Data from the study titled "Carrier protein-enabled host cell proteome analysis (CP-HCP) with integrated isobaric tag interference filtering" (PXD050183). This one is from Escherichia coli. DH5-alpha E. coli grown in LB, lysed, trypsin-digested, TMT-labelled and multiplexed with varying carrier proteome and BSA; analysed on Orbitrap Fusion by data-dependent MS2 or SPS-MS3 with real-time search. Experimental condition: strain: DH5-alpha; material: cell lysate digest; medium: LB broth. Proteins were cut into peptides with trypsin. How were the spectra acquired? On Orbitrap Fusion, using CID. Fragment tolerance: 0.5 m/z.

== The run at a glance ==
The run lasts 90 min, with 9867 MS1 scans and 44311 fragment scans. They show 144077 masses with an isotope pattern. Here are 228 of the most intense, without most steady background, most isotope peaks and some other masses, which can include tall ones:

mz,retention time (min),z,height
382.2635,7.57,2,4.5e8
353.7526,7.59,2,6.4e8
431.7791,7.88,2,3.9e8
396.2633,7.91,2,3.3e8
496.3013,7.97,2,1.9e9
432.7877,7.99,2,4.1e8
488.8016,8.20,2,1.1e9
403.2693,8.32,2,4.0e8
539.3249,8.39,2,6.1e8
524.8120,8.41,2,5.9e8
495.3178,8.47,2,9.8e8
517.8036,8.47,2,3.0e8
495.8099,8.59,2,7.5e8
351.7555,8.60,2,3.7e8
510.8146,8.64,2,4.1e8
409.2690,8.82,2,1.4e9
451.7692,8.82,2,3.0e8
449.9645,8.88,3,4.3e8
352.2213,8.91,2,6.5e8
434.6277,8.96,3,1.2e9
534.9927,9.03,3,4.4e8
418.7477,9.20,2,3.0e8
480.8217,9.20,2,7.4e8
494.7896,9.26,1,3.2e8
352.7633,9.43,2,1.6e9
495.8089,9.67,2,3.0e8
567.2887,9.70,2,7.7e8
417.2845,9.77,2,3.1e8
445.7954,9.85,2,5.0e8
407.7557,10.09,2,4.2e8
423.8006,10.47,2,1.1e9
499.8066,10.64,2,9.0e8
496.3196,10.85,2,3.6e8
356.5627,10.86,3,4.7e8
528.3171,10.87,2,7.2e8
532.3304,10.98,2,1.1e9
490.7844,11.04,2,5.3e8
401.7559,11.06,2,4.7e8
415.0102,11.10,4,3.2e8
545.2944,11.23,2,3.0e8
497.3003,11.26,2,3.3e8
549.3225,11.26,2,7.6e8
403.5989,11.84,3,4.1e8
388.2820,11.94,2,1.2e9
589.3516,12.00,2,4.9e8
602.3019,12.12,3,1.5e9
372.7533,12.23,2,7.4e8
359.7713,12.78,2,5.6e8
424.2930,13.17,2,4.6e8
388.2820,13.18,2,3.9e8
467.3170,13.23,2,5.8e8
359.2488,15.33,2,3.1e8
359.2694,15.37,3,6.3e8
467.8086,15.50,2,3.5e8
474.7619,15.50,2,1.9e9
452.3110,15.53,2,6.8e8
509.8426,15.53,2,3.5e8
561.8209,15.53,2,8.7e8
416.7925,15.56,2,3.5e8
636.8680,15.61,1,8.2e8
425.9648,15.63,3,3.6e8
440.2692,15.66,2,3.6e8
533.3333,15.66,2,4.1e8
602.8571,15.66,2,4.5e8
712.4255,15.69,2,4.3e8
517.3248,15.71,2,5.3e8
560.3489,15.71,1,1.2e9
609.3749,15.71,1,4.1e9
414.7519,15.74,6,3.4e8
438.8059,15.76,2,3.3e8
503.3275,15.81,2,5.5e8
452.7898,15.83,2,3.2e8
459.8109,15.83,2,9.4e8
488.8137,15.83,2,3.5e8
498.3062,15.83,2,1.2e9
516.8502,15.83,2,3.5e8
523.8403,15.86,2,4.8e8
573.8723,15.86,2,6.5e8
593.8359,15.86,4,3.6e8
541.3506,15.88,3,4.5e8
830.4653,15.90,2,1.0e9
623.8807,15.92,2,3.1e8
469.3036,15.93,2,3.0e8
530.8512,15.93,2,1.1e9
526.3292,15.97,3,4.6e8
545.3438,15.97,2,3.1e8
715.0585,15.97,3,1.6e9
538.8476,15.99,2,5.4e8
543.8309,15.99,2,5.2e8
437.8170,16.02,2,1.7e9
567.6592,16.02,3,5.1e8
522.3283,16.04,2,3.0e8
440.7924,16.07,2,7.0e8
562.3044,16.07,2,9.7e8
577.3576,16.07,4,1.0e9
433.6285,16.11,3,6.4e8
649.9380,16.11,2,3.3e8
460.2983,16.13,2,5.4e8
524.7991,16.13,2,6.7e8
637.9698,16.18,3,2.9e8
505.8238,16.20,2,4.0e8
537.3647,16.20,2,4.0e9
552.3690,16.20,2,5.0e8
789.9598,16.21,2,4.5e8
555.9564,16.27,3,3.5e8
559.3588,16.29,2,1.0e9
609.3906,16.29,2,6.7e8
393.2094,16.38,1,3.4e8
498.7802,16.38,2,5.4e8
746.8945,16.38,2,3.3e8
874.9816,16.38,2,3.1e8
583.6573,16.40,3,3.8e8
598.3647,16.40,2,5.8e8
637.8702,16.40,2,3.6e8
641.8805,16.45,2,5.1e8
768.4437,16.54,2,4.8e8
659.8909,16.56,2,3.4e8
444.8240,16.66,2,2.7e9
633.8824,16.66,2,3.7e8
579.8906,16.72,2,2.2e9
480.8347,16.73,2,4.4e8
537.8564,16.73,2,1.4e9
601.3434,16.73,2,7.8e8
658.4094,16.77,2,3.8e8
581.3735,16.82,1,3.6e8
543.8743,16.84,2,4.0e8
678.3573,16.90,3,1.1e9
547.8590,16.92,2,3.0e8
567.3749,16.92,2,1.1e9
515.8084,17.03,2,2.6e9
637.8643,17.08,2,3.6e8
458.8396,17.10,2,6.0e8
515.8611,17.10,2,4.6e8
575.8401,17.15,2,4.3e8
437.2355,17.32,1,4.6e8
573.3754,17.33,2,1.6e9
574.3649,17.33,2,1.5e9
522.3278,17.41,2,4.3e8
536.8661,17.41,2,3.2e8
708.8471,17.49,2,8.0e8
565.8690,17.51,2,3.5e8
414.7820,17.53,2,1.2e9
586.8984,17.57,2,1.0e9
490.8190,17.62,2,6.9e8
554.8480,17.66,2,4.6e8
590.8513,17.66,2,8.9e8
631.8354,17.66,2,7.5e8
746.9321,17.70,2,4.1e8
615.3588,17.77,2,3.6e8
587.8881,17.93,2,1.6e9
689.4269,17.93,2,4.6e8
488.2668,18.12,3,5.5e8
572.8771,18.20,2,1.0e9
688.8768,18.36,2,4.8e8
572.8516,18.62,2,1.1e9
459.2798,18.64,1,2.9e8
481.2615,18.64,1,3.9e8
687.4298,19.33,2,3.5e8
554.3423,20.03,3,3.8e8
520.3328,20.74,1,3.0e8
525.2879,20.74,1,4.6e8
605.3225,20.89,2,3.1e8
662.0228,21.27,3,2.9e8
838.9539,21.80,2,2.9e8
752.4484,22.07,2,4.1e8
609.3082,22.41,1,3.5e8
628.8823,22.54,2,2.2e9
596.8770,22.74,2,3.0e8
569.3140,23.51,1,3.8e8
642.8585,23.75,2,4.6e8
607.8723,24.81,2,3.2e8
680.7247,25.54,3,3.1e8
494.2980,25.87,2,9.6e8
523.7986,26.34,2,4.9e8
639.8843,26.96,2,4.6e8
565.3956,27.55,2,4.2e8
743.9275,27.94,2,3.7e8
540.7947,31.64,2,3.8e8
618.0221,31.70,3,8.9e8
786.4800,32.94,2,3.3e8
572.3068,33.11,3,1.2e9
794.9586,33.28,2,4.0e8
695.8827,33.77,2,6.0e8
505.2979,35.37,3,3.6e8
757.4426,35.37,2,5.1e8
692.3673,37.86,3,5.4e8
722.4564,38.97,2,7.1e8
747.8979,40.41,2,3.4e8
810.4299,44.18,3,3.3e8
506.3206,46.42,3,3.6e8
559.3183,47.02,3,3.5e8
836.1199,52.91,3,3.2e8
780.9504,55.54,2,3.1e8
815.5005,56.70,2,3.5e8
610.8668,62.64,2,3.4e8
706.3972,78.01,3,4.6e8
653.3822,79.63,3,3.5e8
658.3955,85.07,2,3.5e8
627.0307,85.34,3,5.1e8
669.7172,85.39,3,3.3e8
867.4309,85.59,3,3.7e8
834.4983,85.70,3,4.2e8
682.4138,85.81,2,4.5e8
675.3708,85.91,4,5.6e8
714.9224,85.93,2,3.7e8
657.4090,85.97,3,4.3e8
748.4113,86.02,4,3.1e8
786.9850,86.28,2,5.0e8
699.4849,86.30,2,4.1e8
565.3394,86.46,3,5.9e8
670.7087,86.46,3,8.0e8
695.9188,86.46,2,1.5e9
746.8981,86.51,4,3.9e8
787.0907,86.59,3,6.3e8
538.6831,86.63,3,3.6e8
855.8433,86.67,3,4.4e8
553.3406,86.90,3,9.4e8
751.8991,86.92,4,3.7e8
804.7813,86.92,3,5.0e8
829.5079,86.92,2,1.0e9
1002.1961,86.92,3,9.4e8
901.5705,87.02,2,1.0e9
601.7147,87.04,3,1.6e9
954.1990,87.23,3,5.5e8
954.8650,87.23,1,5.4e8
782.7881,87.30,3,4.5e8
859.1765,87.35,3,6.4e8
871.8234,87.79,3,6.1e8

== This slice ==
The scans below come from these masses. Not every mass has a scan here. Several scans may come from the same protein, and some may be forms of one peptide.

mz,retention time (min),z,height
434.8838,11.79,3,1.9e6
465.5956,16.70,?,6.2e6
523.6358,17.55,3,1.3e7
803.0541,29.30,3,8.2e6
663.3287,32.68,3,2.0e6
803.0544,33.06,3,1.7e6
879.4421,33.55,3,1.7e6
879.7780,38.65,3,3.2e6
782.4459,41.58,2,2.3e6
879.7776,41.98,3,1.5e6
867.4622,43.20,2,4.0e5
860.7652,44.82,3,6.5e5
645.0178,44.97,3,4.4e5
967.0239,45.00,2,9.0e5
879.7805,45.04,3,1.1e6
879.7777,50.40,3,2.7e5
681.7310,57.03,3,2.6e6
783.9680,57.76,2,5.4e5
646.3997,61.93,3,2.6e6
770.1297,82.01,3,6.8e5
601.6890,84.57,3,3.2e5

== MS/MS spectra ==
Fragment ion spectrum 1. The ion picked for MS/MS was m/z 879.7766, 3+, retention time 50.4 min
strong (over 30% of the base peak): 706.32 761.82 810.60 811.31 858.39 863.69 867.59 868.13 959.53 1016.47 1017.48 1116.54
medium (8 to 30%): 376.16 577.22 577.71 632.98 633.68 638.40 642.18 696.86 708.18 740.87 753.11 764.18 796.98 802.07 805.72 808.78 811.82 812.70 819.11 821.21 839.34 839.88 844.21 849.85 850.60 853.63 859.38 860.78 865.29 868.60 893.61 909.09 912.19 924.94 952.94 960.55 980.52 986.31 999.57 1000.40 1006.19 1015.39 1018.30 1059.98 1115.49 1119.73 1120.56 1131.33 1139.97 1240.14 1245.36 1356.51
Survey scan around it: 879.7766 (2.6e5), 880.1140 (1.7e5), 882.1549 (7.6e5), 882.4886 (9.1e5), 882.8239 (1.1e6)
Peptide call: [TMT6plex]-DGYTFVSHQQ[Deamidated]EVGTGYFDK[TMT6plex]
Confidence: 35%
Alternatives: [TMT6plex]-DGYTFVSHQ[Deamidated]QEVGTGYFDK[TMT6plex] (confidence 30%); [TMT6plex]-DGYTFVSHQQEVGTGYFDK[TMT6plex] isolated at M+1 (confidence 25%)
Fragment ions, assuming the first: 376.16 = y1; 632.98 = b9^2; 638.40 = y3; 761.82 = b11^2; 811.31 = b12^2; 839.88 = b13^2; 858.39 = y5; 859.38 = y5 iso1; 863.69 = y13^2; 959.53 = y6; 960.55 = y6 iso1; 999.57 = b7; 1016.47 = y7; 1017.48 = y7 iso1; 1115.49 = y8

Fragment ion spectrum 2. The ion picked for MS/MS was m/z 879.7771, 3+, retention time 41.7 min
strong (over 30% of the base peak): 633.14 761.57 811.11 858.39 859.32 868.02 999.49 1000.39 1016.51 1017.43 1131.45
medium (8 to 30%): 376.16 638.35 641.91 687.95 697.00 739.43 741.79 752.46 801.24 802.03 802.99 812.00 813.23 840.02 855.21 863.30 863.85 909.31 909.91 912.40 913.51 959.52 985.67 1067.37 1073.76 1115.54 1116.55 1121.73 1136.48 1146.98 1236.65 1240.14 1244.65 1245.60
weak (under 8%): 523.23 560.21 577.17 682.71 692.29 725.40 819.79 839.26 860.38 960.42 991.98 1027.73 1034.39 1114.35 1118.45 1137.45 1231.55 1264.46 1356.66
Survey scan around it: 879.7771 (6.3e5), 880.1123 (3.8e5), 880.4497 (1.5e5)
Peptide call: [TMT6plex]-DGYTFVSHQQEVGTGYFDK[TMT6plex] isolated at M+1
Confidence: 30%
Alternatives: [TMT6plex]-DGYTFVSHQQ[Deamidated]EVGTGYFDK[TMT6plex] (confidence 30%); [TMT6plex]-DGYTFVSHQ[Deamidated]QEVGTGYFDK[TMT6plex] (confidence 20%)
Fragment ions, assuming the first: 376.16 = y1; 633.14 = b9^2; 638.35 = y3; 687.95 = b10-H2O^2; 697.00 = b10^2; 741.79 = y11-H2O^2; 752.46 = b11-H2O^2; 761.57 = b11^2; 801.24 = y4; 802.03 = b12-H2O^2; 811.11 = b12^2; 813.23 = b5; 839.26 = b13^2; 858.39 = y5; 863.30 = y13^2; 909.91 = b15-NH3^2 or b15-H2O^2; 912.40 = b6 or y14^2; 959.52 = y6; 960.42 = y6 iso1; 999.49 = b7; 1000.39 = b16^2; 1016.51 = y7; 1017.43 = y7 iso1; 1073.76 = b17^2; 1115.54 = y8; 1131.45 = b18^2; 1136.48 = b8; 1137.45 = b8 iso1; 1146.98 = y18^2; 1244.65 = y9; 1264.46 = b9

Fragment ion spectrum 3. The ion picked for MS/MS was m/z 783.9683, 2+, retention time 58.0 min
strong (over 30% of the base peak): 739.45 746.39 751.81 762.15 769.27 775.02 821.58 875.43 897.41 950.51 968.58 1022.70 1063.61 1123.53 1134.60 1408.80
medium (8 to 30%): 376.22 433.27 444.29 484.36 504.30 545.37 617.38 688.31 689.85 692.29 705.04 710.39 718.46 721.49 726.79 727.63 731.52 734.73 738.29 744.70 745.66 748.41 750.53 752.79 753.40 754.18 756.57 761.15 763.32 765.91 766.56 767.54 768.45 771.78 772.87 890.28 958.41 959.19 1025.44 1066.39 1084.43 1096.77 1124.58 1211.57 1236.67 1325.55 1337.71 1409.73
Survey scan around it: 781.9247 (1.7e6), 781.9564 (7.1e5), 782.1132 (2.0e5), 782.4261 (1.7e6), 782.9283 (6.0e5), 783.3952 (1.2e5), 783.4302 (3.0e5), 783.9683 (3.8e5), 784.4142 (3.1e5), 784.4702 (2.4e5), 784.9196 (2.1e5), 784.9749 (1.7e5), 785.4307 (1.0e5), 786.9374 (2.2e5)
Peptide call: [TMT6plex]-TITFEEIAGK[TMT6plex]
Confidence: 99%
Fragment ions: 376.22 = y1; 433.27 = y2; 444.29 = b2; 504.30 = y3; 545.37 = b3; 617.38 = y4; 692.29 = b4; 746.39 = y5; 775.02 = precursor-H2O^2; 821.58 = b5; 875.43 = y6; 950.51 = b6; 1022.70 = y7; 1063.61 = b7; 1123.53 = y8; 1124.58 = y8 iso1; 1134.60 = b8; 1236.67 = y9

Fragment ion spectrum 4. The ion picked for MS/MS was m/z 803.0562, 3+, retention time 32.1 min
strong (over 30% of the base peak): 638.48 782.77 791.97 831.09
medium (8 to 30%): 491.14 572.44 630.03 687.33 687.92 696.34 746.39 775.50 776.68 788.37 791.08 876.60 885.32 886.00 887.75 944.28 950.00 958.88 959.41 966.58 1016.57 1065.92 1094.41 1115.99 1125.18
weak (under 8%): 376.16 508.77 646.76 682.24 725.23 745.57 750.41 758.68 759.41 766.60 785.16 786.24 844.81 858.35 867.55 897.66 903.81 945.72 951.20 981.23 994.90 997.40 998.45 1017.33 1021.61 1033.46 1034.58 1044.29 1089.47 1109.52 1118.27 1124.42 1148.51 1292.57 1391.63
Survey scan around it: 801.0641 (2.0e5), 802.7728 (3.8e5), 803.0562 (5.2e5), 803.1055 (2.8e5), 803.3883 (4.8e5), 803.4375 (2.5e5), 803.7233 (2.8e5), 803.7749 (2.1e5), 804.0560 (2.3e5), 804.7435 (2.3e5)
Peptide call: DGYTFVSHQQEVGTGYFDK[TMT6plex]
Confidence: 99%
Fragment ions: 376.16 = y1; 491.14 = y2; 508.77 = y7^2; 638.48 = y3; 646.76 = b11^2; 687.33 = y10^2 or b12-H2O^2; 696.34 = b12^2; 775.50 = b14^2; 858.35 = y5; 876.60 = b16-H2O^2; 885.32 = b16^2; 950.00 = b17-H2O^2; 958.88 = b17^2; 959.41 = y6; 1016.57 = y7 or b18^2; 1118.27 = y17^2; 1292.57 = b11; 1391.63 = b12

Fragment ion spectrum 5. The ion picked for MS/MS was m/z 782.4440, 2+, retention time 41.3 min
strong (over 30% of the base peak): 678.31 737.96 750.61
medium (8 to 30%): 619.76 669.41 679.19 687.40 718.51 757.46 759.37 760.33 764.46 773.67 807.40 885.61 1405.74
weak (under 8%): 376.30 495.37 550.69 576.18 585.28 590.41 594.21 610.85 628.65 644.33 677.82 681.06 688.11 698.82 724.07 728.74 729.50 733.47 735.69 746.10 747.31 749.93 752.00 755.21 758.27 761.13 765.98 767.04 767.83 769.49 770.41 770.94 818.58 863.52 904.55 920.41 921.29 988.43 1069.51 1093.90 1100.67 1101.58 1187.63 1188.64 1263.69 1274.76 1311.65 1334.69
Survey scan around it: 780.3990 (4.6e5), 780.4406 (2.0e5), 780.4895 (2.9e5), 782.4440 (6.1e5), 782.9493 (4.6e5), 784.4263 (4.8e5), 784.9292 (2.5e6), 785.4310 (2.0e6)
Peptide call: [TMT6plex]-VTTIIQGGTSSVTA
Confidence: 90%
Fragment ions: 644.33 = b4; 729.50 = a5; 757.46 = b5; 758.27 = b5 iso1; 773.67 = precursor-H2O^2; 807.40 = y9; 885.61 = b6; 920.41 = y10; 921.29 = y10 iso1; 1100.67 = b9; 1101.58 = b9 iso1; 1187.63 = b10; 1188.64 = b10 iso1; 1274.76 = b11

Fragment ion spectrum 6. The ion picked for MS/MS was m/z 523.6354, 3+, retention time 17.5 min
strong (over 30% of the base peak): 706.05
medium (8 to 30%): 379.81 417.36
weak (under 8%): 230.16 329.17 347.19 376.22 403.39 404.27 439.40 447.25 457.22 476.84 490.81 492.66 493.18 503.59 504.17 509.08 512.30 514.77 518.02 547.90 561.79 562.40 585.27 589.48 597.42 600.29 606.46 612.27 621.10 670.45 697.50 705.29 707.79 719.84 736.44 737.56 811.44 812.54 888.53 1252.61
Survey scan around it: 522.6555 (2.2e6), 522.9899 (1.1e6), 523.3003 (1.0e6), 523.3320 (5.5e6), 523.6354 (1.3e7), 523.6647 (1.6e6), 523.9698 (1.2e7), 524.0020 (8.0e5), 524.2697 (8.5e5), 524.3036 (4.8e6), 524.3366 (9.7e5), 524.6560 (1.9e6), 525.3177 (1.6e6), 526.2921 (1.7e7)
Peptide call: [TMT6plex]-VQQPEFAAAK[TMT6plex] and a sodium ion in place of a proton (+21.982 Da), position not fixed by the fragments
Confidence: 40%
Fragment ions: 329.17 = b1; 376.22 = y1; 417.36 = b5^2; 447.25 = y2; 457.22 = b2; 490.81 = b6^2; 547.90 = y8-H2O^2; 585.27 = b3; 589.48 = y4; 597.42 = b9^2; 621.10 = y9^2; 736.44 = y5; 737.56 = y5 iso1

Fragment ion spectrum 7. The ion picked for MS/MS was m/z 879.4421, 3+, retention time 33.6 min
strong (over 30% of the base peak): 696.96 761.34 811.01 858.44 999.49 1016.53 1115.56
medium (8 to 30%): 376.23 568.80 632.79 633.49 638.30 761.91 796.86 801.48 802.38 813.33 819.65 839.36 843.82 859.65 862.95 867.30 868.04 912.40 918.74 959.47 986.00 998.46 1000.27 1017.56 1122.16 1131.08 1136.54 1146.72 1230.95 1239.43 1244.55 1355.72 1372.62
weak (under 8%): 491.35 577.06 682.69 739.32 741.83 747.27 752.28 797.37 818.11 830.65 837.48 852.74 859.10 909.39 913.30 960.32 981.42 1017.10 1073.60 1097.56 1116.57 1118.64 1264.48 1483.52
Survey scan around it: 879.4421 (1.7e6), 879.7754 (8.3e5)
Compared with scan 4, the neutral mass is about 229.16 Da heavier. Shared peaks include scan 4's y1, y2, y3, y5 and y6. Moved by the same mass, divided by the ion's charge: scan 4's b11^2 to 761.34, b12^2 to 811.01, b17^2 to 1073.60.
Peptide call: [TMT6plex]-DGYTFVSHQQEVGTGYFDK[TMT6plex]
Confidence: 99%
Fragment ions: 376.23 = y1; 491.35 = y2; 568.80 = b8^2; 632.79 = b9^2; 638.30 = y3; 696.96 = b10^2; 741.83 = y11-H2O^2; 752.28 = b11-H2O^2; 761.34 = b11^2; 801.48 = y4; 811.01 = b12^2; 813.33 = b5; 819.65 = y12^2; 839.36 = b13^2; 858.44 = y5; 862.95 = y13^2; 909.39 = b15-H2O^2; 912.40 = b6 or y14^2; 918.74 = b15^2; 959.47 = y6; 960.32 = y6 iso1; 981.42 = b7-H2O; 986.00 = y15^2; 998.46 = y7-H2O; 999.49 = b7; 1016.53 = y7; 1073.60 = b17^2; 1097.56 = y8-H2O; 1115.56 = y8; 1116.57 = y8 iso1; 1122.16 = b18-H2O^2; 1131.08 = b18^2; 1136.54 = b8; 1146.72 = y18^2; 1244.55 = y9; 1264.48 = b9; 1372.62 = y10

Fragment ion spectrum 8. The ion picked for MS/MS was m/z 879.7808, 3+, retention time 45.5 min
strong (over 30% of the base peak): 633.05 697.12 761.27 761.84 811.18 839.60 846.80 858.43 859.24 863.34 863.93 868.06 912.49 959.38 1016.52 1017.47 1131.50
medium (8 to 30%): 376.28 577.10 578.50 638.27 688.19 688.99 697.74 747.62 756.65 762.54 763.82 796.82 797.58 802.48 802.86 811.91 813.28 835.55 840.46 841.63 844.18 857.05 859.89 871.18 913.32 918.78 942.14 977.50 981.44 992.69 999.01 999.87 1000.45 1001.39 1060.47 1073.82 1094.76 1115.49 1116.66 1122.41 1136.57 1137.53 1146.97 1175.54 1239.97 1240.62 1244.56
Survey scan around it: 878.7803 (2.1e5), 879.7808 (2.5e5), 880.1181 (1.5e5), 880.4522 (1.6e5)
Peptide call: [TMT6plex]-DGYTFVSHQ[Deamidated]QEVGTGYFDK[TMT6plex]
Confidence: 40%
Alternatives: [TMT6plex]-DGYTFVSHQQ[Deamidated]EVGTGYFDK[TMT6plex] (confidence 40%); [TMT6plex]-DGYTFVSHQQEVGTGYFDK[TMT6plex] isolated at M+1 (confidence 10%)
Fragment ions, assuming the first: 376.28 = y1; 633.05 = b9^2; 638.27 = y3; 697.12 = b10^2; 761.84 = b11^2; 802.48 = b12-H2O^2; 811.18 = b12^2 or y12-H2O^2; 858.43 = y5; 863.34 = y13^2; 912.49 = b6; 913.32 = b6 iso1; 959.38 = y6; 981.44 = b7-H2O; 1000.45 = b16^2; 1016.52 = y7; 1017.47 = y7 iso1; 1115.49 = y8; 1116.66 = y8 iso1; 1131.50 = b18^2; 1136.57 = b8; 1146.97 = y18^2; 1244.56 = y9

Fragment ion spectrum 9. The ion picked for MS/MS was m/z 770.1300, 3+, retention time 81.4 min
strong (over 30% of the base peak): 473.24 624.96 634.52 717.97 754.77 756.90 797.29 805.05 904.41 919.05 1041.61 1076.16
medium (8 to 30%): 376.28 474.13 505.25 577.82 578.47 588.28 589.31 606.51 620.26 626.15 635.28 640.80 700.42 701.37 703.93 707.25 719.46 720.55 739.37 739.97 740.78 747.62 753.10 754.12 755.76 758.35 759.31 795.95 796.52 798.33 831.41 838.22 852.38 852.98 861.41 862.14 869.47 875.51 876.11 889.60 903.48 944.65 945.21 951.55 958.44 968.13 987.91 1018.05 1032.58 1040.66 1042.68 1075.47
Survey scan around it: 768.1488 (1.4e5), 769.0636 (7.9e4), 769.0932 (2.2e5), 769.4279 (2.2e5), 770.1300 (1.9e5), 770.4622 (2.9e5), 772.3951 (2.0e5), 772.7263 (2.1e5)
Peptide call: [TMT6plex]-STYTDK[TMT6plex]LPLMINPK[TMT6plex]
Confidence: 99%
Fragment ions: 376.28 = y1; 473.24 = y2; 474.13 = y2 iso1; 577.82 = y8^2 or b6^2; 634.52 = b7^2; 700.42 = y4; 701.37 = y4 iso1; 739.37 = b9^2; 756.90 = y9^2; 797.29 = b5; 798.33 = b5 iso1; 805.05 = b10^2; 831.41 = y5; 861.41 = b11^2; 944.65 = y6; 1041.61 = y7; 1042.68 = y7 iso1

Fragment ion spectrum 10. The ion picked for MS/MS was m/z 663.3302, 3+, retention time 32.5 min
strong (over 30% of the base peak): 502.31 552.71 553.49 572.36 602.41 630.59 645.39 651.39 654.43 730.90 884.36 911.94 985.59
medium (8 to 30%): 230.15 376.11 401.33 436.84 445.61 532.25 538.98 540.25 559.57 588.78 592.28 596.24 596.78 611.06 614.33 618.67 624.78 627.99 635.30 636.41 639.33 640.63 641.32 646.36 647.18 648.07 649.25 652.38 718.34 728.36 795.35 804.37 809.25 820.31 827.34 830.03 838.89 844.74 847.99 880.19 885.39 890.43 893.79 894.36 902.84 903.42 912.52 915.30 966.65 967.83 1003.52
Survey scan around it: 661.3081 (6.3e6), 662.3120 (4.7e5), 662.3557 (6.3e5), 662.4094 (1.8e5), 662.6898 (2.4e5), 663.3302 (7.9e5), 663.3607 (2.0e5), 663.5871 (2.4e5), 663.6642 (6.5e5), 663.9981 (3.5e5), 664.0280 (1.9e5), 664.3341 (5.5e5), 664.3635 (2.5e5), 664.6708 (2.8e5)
Peptide call: [TMT6plex]-GGTSSVTALTGSTEESQF
Confidence: 90%
Fragment ions: 502.31 = b9^2; 532.25 = b4; 552.71 = b10^2; 572.36 = b11-H2O^2; 639.33 = y5; 718.34 = b6; 730.90 = b14-H2O^2; 804.37 = b15^2; 827.34 = y7; 847.99 = b16^2; 884.36 = y8; 885.39 = y8 iso1; 890.43 = b8; 911.94 = b17^2; 985.59 = y9; 1003.52 = b9

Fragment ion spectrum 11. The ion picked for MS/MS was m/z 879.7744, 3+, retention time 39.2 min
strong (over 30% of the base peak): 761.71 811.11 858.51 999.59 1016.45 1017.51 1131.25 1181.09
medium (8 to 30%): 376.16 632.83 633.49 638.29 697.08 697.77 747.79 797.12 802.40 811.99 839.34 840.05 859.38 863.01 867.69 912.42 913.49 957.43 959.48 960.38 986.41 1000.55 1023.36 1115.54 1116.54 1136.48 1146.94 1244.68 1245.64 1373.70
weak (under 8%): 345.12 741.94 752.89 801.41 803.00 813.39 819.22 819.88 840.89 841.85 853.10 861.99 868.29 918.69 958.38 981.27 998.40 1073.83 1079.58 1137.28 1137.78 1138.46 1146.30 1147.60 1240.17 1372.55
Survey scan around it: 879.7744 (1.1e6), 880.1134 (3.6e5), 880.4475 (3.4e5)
Compared with scan 7, the neutral mass is about 1.00 Da heavier. The peaks in common include that scan's y5, y6, y7, y8, y9, y12^2, y15^2 and y18^2.
Peptide call: [TMT6plex]-DGYTFVSHQQ[Deamidated]EVGTGYFDK[TMT6plex]
Confidence: 55%
Alternatives: [TMT6plex]-DGYTFVSHQ[Deamidated]QEVGTGYFDK[TMT6plex] (confidence 20%); [TMT6plex]-DGYTFVSHQQEVGTGYFDK[TMT6plex] isolated at M+1 (confidence 15%)
Fragment ions, assuming the first: 345.12 = b1; 376.16 = y1; 632.83 = b9^2; 638.29 = y3; 697.77 = b10^2; 752.89 = b11-H2O^2; 761.71 = b11^2; 801.41 = y4; 802.40 = b12-H2O^2; 811.11 = b12^2 or y12-H2O^2; 813.39 = b5; 819.88 = y12^2; 840.05 = b13^2; 858.51 = y5; 859.38 = y5 iso1; 912.42 = b6; 913.49 = b6 iso1; 959.48 = y6; 960.38 = y6 iso1; 986.41 = y15^2; 998.40 = y7-H2O; 999.59 = b7; 1016.45 = y7; 1017.51 = y7 iso1; 1073.83 = b17^2; 1115.54 = y8; 1116.54 = y8 iso1; 1131.25 = b18^2; 1136.48 = b8; 1146.94 = y18^2; 1244.68 = y9; 1373.70 = y10

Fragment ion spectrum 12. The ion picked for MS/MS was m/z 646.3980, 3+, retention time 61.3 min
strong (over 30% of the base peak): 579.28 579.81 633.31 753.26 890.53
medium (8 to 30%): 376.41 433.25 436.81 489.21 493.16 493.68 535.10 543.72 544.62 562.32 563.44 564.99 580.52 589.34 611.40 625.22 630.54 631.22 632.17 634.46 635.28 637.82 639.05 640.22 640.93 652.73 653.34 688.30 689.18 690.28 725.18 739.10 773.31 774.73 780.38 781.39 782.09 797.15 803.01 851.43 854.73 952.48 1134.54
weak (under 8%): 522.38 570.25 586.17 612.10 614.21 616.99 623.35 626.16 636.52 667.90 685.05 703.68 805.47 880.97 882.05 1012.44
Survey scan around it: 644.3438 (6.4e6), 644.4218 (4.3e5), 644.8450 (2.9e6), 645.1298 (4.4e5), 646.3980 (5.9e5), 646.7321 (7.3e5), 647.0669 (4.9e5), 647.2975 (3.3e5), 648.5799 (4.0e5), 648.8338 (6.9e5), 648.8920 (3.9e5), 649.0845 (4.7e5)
Peptide call: [TMT6plex]-DK[TMT6plex]GLLTAFAEGK[TMT6plex]
Confidence: 99%
Fragment ions: 433.25 = y2; 436.81 = b4^2; 543.72 = b6^2; 562.32 = y3; 563.44 = y3 iso1; 570.25 = b7-H2O^2; 579.28 = b7^2; 633.31 = y4; 634.46 = y4 iso1; 653.34 = b8^2; 688.30 = b9^2; 753.26 = b10^2; 780.38 = y5; 797.15 = y11^2; 851.43 = y6; 952.48 = y7

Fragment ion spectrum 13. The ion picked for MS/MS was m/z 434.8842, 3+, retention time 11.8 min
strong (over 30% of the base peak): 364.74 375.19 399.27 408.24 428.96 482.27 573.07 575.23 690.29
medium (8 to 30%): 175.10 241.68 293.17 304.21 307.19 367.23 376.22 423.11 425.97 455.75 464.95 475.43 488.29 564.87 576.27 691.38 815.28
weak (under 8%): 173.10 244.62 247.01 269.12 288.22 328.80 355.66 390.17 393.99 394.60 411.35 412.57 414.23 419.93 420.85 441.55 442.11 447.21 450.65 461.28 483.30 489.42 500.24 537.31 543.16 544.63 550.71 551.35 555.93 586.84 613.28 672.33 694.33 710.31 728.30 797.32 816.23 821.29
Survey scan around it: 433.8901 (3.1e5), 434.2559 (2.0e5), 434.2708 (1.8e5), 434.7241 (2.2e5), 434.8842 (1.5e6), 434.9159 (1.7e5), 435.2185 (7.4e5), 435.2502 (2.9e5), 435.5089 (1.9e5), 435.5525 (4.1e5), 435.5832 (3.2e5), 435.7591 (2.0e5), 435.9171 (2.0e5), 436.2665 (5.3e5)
Peptide call: [TMT6plex]-HDMDSLAER
Confidence: 99%
Fragment ions: 175.10 = y1; 241.68 = b2^2; 244.62 = y4^2; 288.22 = y5^2; 304.21 = y2; 307.19 = b3^2; 364.74 = b4^2; 367.23 = b1; 375.19 = y3; 376.22 = y3 iso1; 399.27 = b5-H2O^2; 408.24 = b5^2; 411.35 = y7^2; 428.96 = precursor-H2O^3; 455.75 = b6-H2O^2; 464.95 = b6^2; 482.27 = b2; 483.30 = b2 iso1; 488.29 = y4; 489.42 = y4 iso1; 500.24 = b7^2; 564.87 = b8^2; 575.23 = y5; 576.27 = y5 iso1; 613.28 = b3; 672.33 = y6-H2O; 690.29 = y6; 691.38 = y6 iso1; 710.31 = b4-H2O; 728.30 = b4; 797.32 = b5-H2O; 815.28 = b5; 816.23 = b5 iso1; 821.29 = y7

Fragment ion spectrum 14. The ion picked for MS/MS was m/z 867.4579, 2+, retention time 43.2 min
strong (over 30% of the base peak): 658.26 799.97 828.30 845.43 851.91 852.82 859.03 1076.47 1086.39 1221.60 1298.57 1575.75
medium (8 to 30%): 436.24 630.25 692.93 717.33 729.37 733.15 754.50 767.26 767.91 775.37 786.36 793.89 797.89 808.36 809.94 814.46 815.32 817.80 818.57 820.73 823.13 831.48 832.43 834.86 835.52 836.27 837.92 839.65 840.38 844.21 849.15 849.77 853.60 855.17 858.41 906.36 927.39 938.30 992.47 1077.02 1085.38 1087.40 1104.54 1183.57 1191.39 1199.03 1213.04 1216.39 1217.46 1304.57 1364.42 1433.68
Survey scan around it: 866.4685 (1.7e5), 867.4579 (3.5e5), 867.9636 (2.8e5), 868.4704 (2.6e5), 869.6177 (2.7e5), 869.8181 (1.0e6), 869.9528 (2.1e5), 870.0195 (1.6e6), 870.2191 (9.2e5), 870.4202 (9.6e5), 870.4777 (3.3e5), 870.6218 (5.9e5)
Peptide call: [TMT6plex]-AELDAVNQLDFNR
Confidence: 99%
Fragment ions: 436.24 = y3; 630.25 = a4; 658.26 = b4; 717.33 = y12^2; 729.37 = b5; 828.30 = b6; 858.41 = precursor-H2O^2; 906.36 = y7; 1076.47 = y9; 1183.57 = b9; 1191.39 = y10; 1298.57 = b10; 1304.57 = y11; 1433.68 = y12

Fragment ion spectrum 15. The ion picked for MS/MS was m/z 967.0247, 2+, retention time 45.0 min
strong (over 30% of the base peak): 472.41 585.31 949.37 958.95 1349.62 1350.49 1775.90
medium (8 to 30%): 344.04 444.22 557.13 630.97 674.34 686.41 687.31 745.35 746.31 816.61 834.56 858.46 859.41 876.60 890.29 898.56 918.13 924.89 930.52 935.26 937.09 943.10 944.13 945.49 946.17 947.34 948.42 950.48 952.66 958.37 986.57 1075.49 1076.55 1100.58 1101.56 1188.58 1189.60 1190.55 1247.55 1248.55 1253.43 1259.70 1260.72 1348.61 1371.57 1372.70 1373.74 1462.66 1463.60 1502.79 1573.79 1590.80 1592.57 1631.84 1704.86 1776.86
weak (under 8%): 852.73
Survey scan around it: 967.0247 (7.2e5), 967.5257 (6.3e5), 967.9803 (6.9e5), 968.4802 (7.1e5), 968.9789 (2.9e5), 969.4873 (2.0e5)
Peptide call: [TMT6plex]-NQLTFNQIALEEAGR
Confidence: 99%
Fragment ions: 344.04 = b1; 444.22 = a2; 472.41 = b2; 585.31 = b3; 674.34 = y6; 686.41 = b4; 745.35 = y7; 746.31 = y7 iso1; 858.46 = y8; 930.52 = b6-NH3; 958.95 = precursor-NH3^2; 986.57 = y9; 1075.49 = b7; 1100.58 = y10; 1188.58 = b8; 1247.55 = y11; 1259.70 = b9; 1348.61 = y12; 1372.70 = b10

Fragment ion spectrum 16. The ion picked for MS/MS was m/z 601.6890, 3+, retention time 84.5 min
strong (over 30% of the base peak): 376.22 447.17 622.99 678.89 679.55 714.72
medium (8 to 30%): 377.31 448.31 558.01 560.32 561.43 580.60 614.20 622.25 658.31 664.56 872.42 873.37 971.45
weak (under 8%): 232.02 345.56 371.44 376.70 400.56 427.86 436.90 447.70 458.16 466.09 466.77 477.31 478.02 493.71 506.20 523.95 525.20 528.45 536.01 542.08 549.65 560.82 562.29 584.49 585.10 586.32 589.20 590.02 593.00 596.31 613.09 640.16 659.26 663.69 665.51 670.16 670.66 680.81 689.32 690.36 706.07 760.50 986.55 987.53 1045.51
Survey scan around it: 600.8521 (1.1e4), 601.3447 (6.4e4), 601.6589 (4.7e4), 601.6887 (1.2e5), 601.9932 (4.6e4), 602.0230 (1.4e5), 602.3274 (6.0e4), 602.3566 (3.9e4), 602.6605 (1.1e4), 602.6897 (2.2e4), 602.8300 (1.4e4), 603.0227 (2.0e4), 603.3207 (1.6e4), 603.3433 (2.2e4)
Peptide call: [TMT6plex]-ELWTLNQELAK[TMT6plex]
Confidence: 99%
Fragment ions: 376.22 = y1; 447.17 = y2; 493.71 = b6^2; 558.01 = b7^2; 560.32 = y3; 622.25 = b8^2; 658.31 = b3; 659.26 = b3 iso1; 678.89 = b9^2; 689.32 = y4; 714.72 = b10^2; 872.42 = b5; 986.55 = b6; 987.53 = b6 iso1

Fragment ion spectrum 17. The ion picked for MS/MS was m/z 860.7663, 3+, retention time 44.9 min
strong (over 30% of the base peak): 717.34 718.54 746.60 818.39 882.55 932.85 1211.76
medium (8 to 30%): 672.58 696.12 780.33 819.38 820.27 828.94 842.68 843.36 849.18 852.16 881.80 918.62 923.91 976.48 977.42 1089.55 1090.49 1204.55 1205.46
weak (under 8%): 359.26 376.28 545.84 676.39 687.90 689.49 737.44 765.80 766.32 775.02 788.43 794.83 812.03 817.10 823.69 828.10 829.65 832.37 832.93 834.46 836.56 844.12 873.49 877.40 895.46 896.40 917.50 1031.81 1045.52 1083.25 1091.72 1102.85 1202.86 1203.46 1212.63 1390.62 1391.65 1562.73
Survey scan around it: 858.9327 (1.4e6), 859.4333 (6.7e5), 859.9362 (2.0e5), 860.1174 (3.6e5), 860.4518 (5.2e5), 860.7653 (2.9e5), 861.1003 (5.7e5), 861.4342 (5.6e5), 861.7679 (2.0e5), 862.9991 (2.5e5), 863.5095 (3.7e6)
Peptide call: [TMT6plex]-C[Carbamidomethyl]SQSGQVLDWTGDVTPEDK[TMT6plex]
Confidence: 99%
Fragment ions: 376.28 = y1; 696.12 = b10^2; 717.34 = y4; 746.60 = y11^2 or b11^2; 765.80 = b12-H2O^2; 775.02 = b12^2; 818.39 = y5; 819.38 = y5 iso1; 832.37 = b13^2; 843.36 = y13-H2O^2; 877.40 = b6; 881.80 = b14^2; 917.50 = y6; 923.91 = b15-H2O^2 or b15-NH3^2; 932.85 = b15^2; 976.48 = b7; 977.42 = b7 iso1; 1045.52 = b17^2; 1089.55 = y8 or b8; 1204.55 = b9; 1390.62 = b10; 1391.65 = b10 iso1

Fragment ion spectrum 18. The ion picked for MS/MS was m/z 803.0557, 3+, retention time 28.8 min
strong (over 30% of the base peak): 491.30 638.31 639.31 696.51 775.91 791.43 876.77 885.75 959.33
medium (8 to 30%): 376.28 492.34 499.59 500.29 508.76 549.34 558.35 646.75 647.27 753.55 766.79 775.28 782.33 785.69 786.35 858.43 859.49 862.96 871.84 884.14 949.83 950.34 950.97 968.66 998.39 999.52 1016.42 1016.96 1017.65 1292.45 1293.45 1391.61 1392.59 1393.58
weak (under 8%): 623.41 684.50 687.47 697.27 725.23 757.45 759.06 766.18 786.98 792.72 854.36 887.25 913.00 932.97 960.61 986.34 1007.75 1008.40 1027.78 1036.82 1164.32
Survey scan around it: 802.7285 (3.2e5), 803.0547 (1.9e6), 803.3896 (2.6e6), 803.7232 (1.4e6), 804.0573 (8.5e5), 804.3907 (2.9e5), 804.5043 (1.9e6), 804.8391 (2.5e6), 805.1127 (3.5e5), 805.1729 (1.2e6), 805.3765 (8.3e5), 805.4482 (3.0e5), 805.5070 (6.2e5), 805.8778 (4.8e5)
Same precursor as scan 4, but 3 min earlier. Shared peaks include scan 4's b12^2, b14^2, b16^2, y1, y2, y3, y5 and y7^2.
Peptide call: DGYTFVSHQQEVGTGYFDK[TMT6plex]
Confidence: 99%
Fragment ions: 376.28 = y1; 491.30 = y2; 492.34 = y2 iso1; 508.76 = y7^2; 558.35 = y8^2; 638.31 = y3; 639.31 = y3 iso1; 646.75 = b11^2; 696.51 = b12^2; 766.79 = b14-NH3^2 or b14-H2O^2; 775.28 = b14^2; 858.43 = y5; 859.49 = y5 iso1; 862.96 = y13^2; 885.75 = b16^2; 959.33 = b17^2 or y6; 1016.42 = y7 or b18^2; 1036.82 = y16^2; 1292.45 = b11; 1293.45 = b11 iso1; 1391.61 = b12; 1392.59 = b12 iso1

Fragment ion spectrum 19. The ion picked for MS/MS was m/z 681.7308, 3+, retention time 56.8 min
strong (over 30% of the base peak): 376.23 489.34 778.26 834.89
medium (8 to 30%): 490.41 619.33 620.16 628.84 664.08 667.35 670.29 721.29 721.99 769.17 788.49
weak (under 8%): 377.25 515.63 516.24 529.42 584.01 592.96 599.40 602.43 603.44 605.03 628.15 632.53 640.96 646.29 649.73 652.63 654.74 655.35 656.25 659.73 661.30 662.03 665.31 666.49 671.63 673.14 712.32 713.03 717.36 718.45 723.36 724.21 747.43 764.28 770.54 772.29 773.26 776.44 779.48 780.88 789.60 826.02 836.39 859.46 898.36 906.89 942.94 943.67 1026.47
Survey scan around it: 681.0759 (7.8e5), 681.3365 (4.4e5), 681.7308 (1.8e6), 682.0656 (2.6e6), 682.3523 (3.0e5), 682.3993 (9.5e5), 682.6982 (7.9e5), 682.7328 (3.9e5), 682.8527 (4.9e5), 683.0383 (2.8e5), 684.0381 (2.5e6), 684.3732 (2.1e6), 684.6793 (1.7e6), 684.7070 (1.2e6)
Peptide call: [TMT6plex]-AAINAPMQGTAADIIK[TMT6plex]
Confidence: 99%
Fragment ions: 376.23 = y1; 377.25 = y1 iso1; 489.34 = y2; 490.41 = y2 iso1; 599.40 = b4; 602.43 = y3; 603.44 = y3 iso1; 619.33 = b11-H2O^2; 664.08 = b12^2; 670.29 = b5; 717.36 = y4; 718.45 = y4 iso1; 721.29 = b13^2; 769.17 = b14-H2O^2; 778.26 = b14^2; 788.49 = y5; 789.60 = y5 iso1; 834.89 = b15^2; 859.46 = y6; 1026.47 = b8

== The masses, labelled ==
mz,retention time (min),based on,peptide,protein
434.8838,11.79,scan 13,[TMT6plex]-HDMDSLAER,polA
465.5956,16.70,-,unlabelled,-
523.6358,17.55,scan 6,"[TMT6plex]-VQQPEFAAAK[TMT6plex] and a sodium ion in place of a proton (+21.982 Da), position not fixed by the fragments (only a guess)","aceA, if the peptide is right"
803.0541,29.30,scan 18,DGYTFVSHQQEVGTGYFDK[TMT6plex],aceA
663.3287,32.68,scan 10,[TMT6plex]-GGTSSVTALTGSTEESQF,aceA
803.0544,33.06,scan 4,DGYTFVSHQQEVGTGYFDK[TMT6plex],aceA
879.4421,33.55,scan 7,[TMT6plex]-DGYTFVSHQQEVGTGYFDK[TMT6plex],aceA
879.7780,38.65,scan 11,[TMT6plex]-DGYTFVSHQQ[Deamidated]EVGTGYFDK[TMT6plex] (modification uncertain),aceA
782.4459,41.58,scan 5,[TMT6plex]-VTTIIQGGTSSVTA,aceA
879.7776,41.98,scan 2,[TMT6plex]-DGYTFVSHQQEVGTGYFDK[TMT6plex] isolated at M+1 (only a guess),"aceA, if the peptide is right"
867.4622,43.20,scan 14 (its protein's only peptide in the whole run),[TMT6plex]-AELDAVNQLDFNR,yegU (rests on one peptide)
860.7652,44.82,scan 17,[TMT6plex]-C[Carbamidomethyl]SQSGQVLDWTGDVTPEDK[TMT6plex],cobB
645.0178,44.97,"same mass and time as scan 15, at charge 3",[TMT6plex]-NQLTFNQIALEEAGR,polA
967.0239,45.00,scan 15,[TMT6plex]-NQLTFNQIALEEAGR,polA
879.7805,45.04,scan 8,[TMT6plex]-DGYTFVSHQ[Deamidated]QEVGTGYFDK[TMT6plex] (modification uncertain),aceA
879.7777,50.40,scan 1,[TMT6plex]-DGYTFVSHQQ[Deamidated]EVGTGYFDK[TMT6plex] (modification uncertain),aceA
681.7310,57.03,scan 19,[TMT6plex]-AAINAPMQGTAADIIK[TMT6plex],polA
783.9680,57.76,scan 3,[TMT6plex]-TITFEEIAGK[TMT6plex],polA
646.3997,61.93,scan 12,[TMT6plex]-DK[TMT6plex]GLLTAFAEGK[TMT6plex],polA
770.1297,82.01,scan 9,[TMT6plex]-STYTDK[TMT6plex]LPLMINPK[TMT6plex],polA
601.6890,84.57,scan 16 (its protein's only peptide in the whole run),[TMT6plex]-ELWTLNQELAK[TMT6plex],dnaG (rests on one peptide)

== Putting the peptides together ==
- Scans 1, 4, 5, 7, 8, 10, 11 and 18: 3 peptides of Isocitrate lyase (aceA, P0A9G6). These scans cover residues 392-434 of its 434 residues. Scans 2 and 6 may belong here too.
- Scans 3, 9, 12, 13, 15 and 19: 6 peptides of DNA polymerase I (polA, P00582). These scans cover residues 456-464, 470-479, 482-496, 638-651, 720-731 and 842-857 of its 928 residues.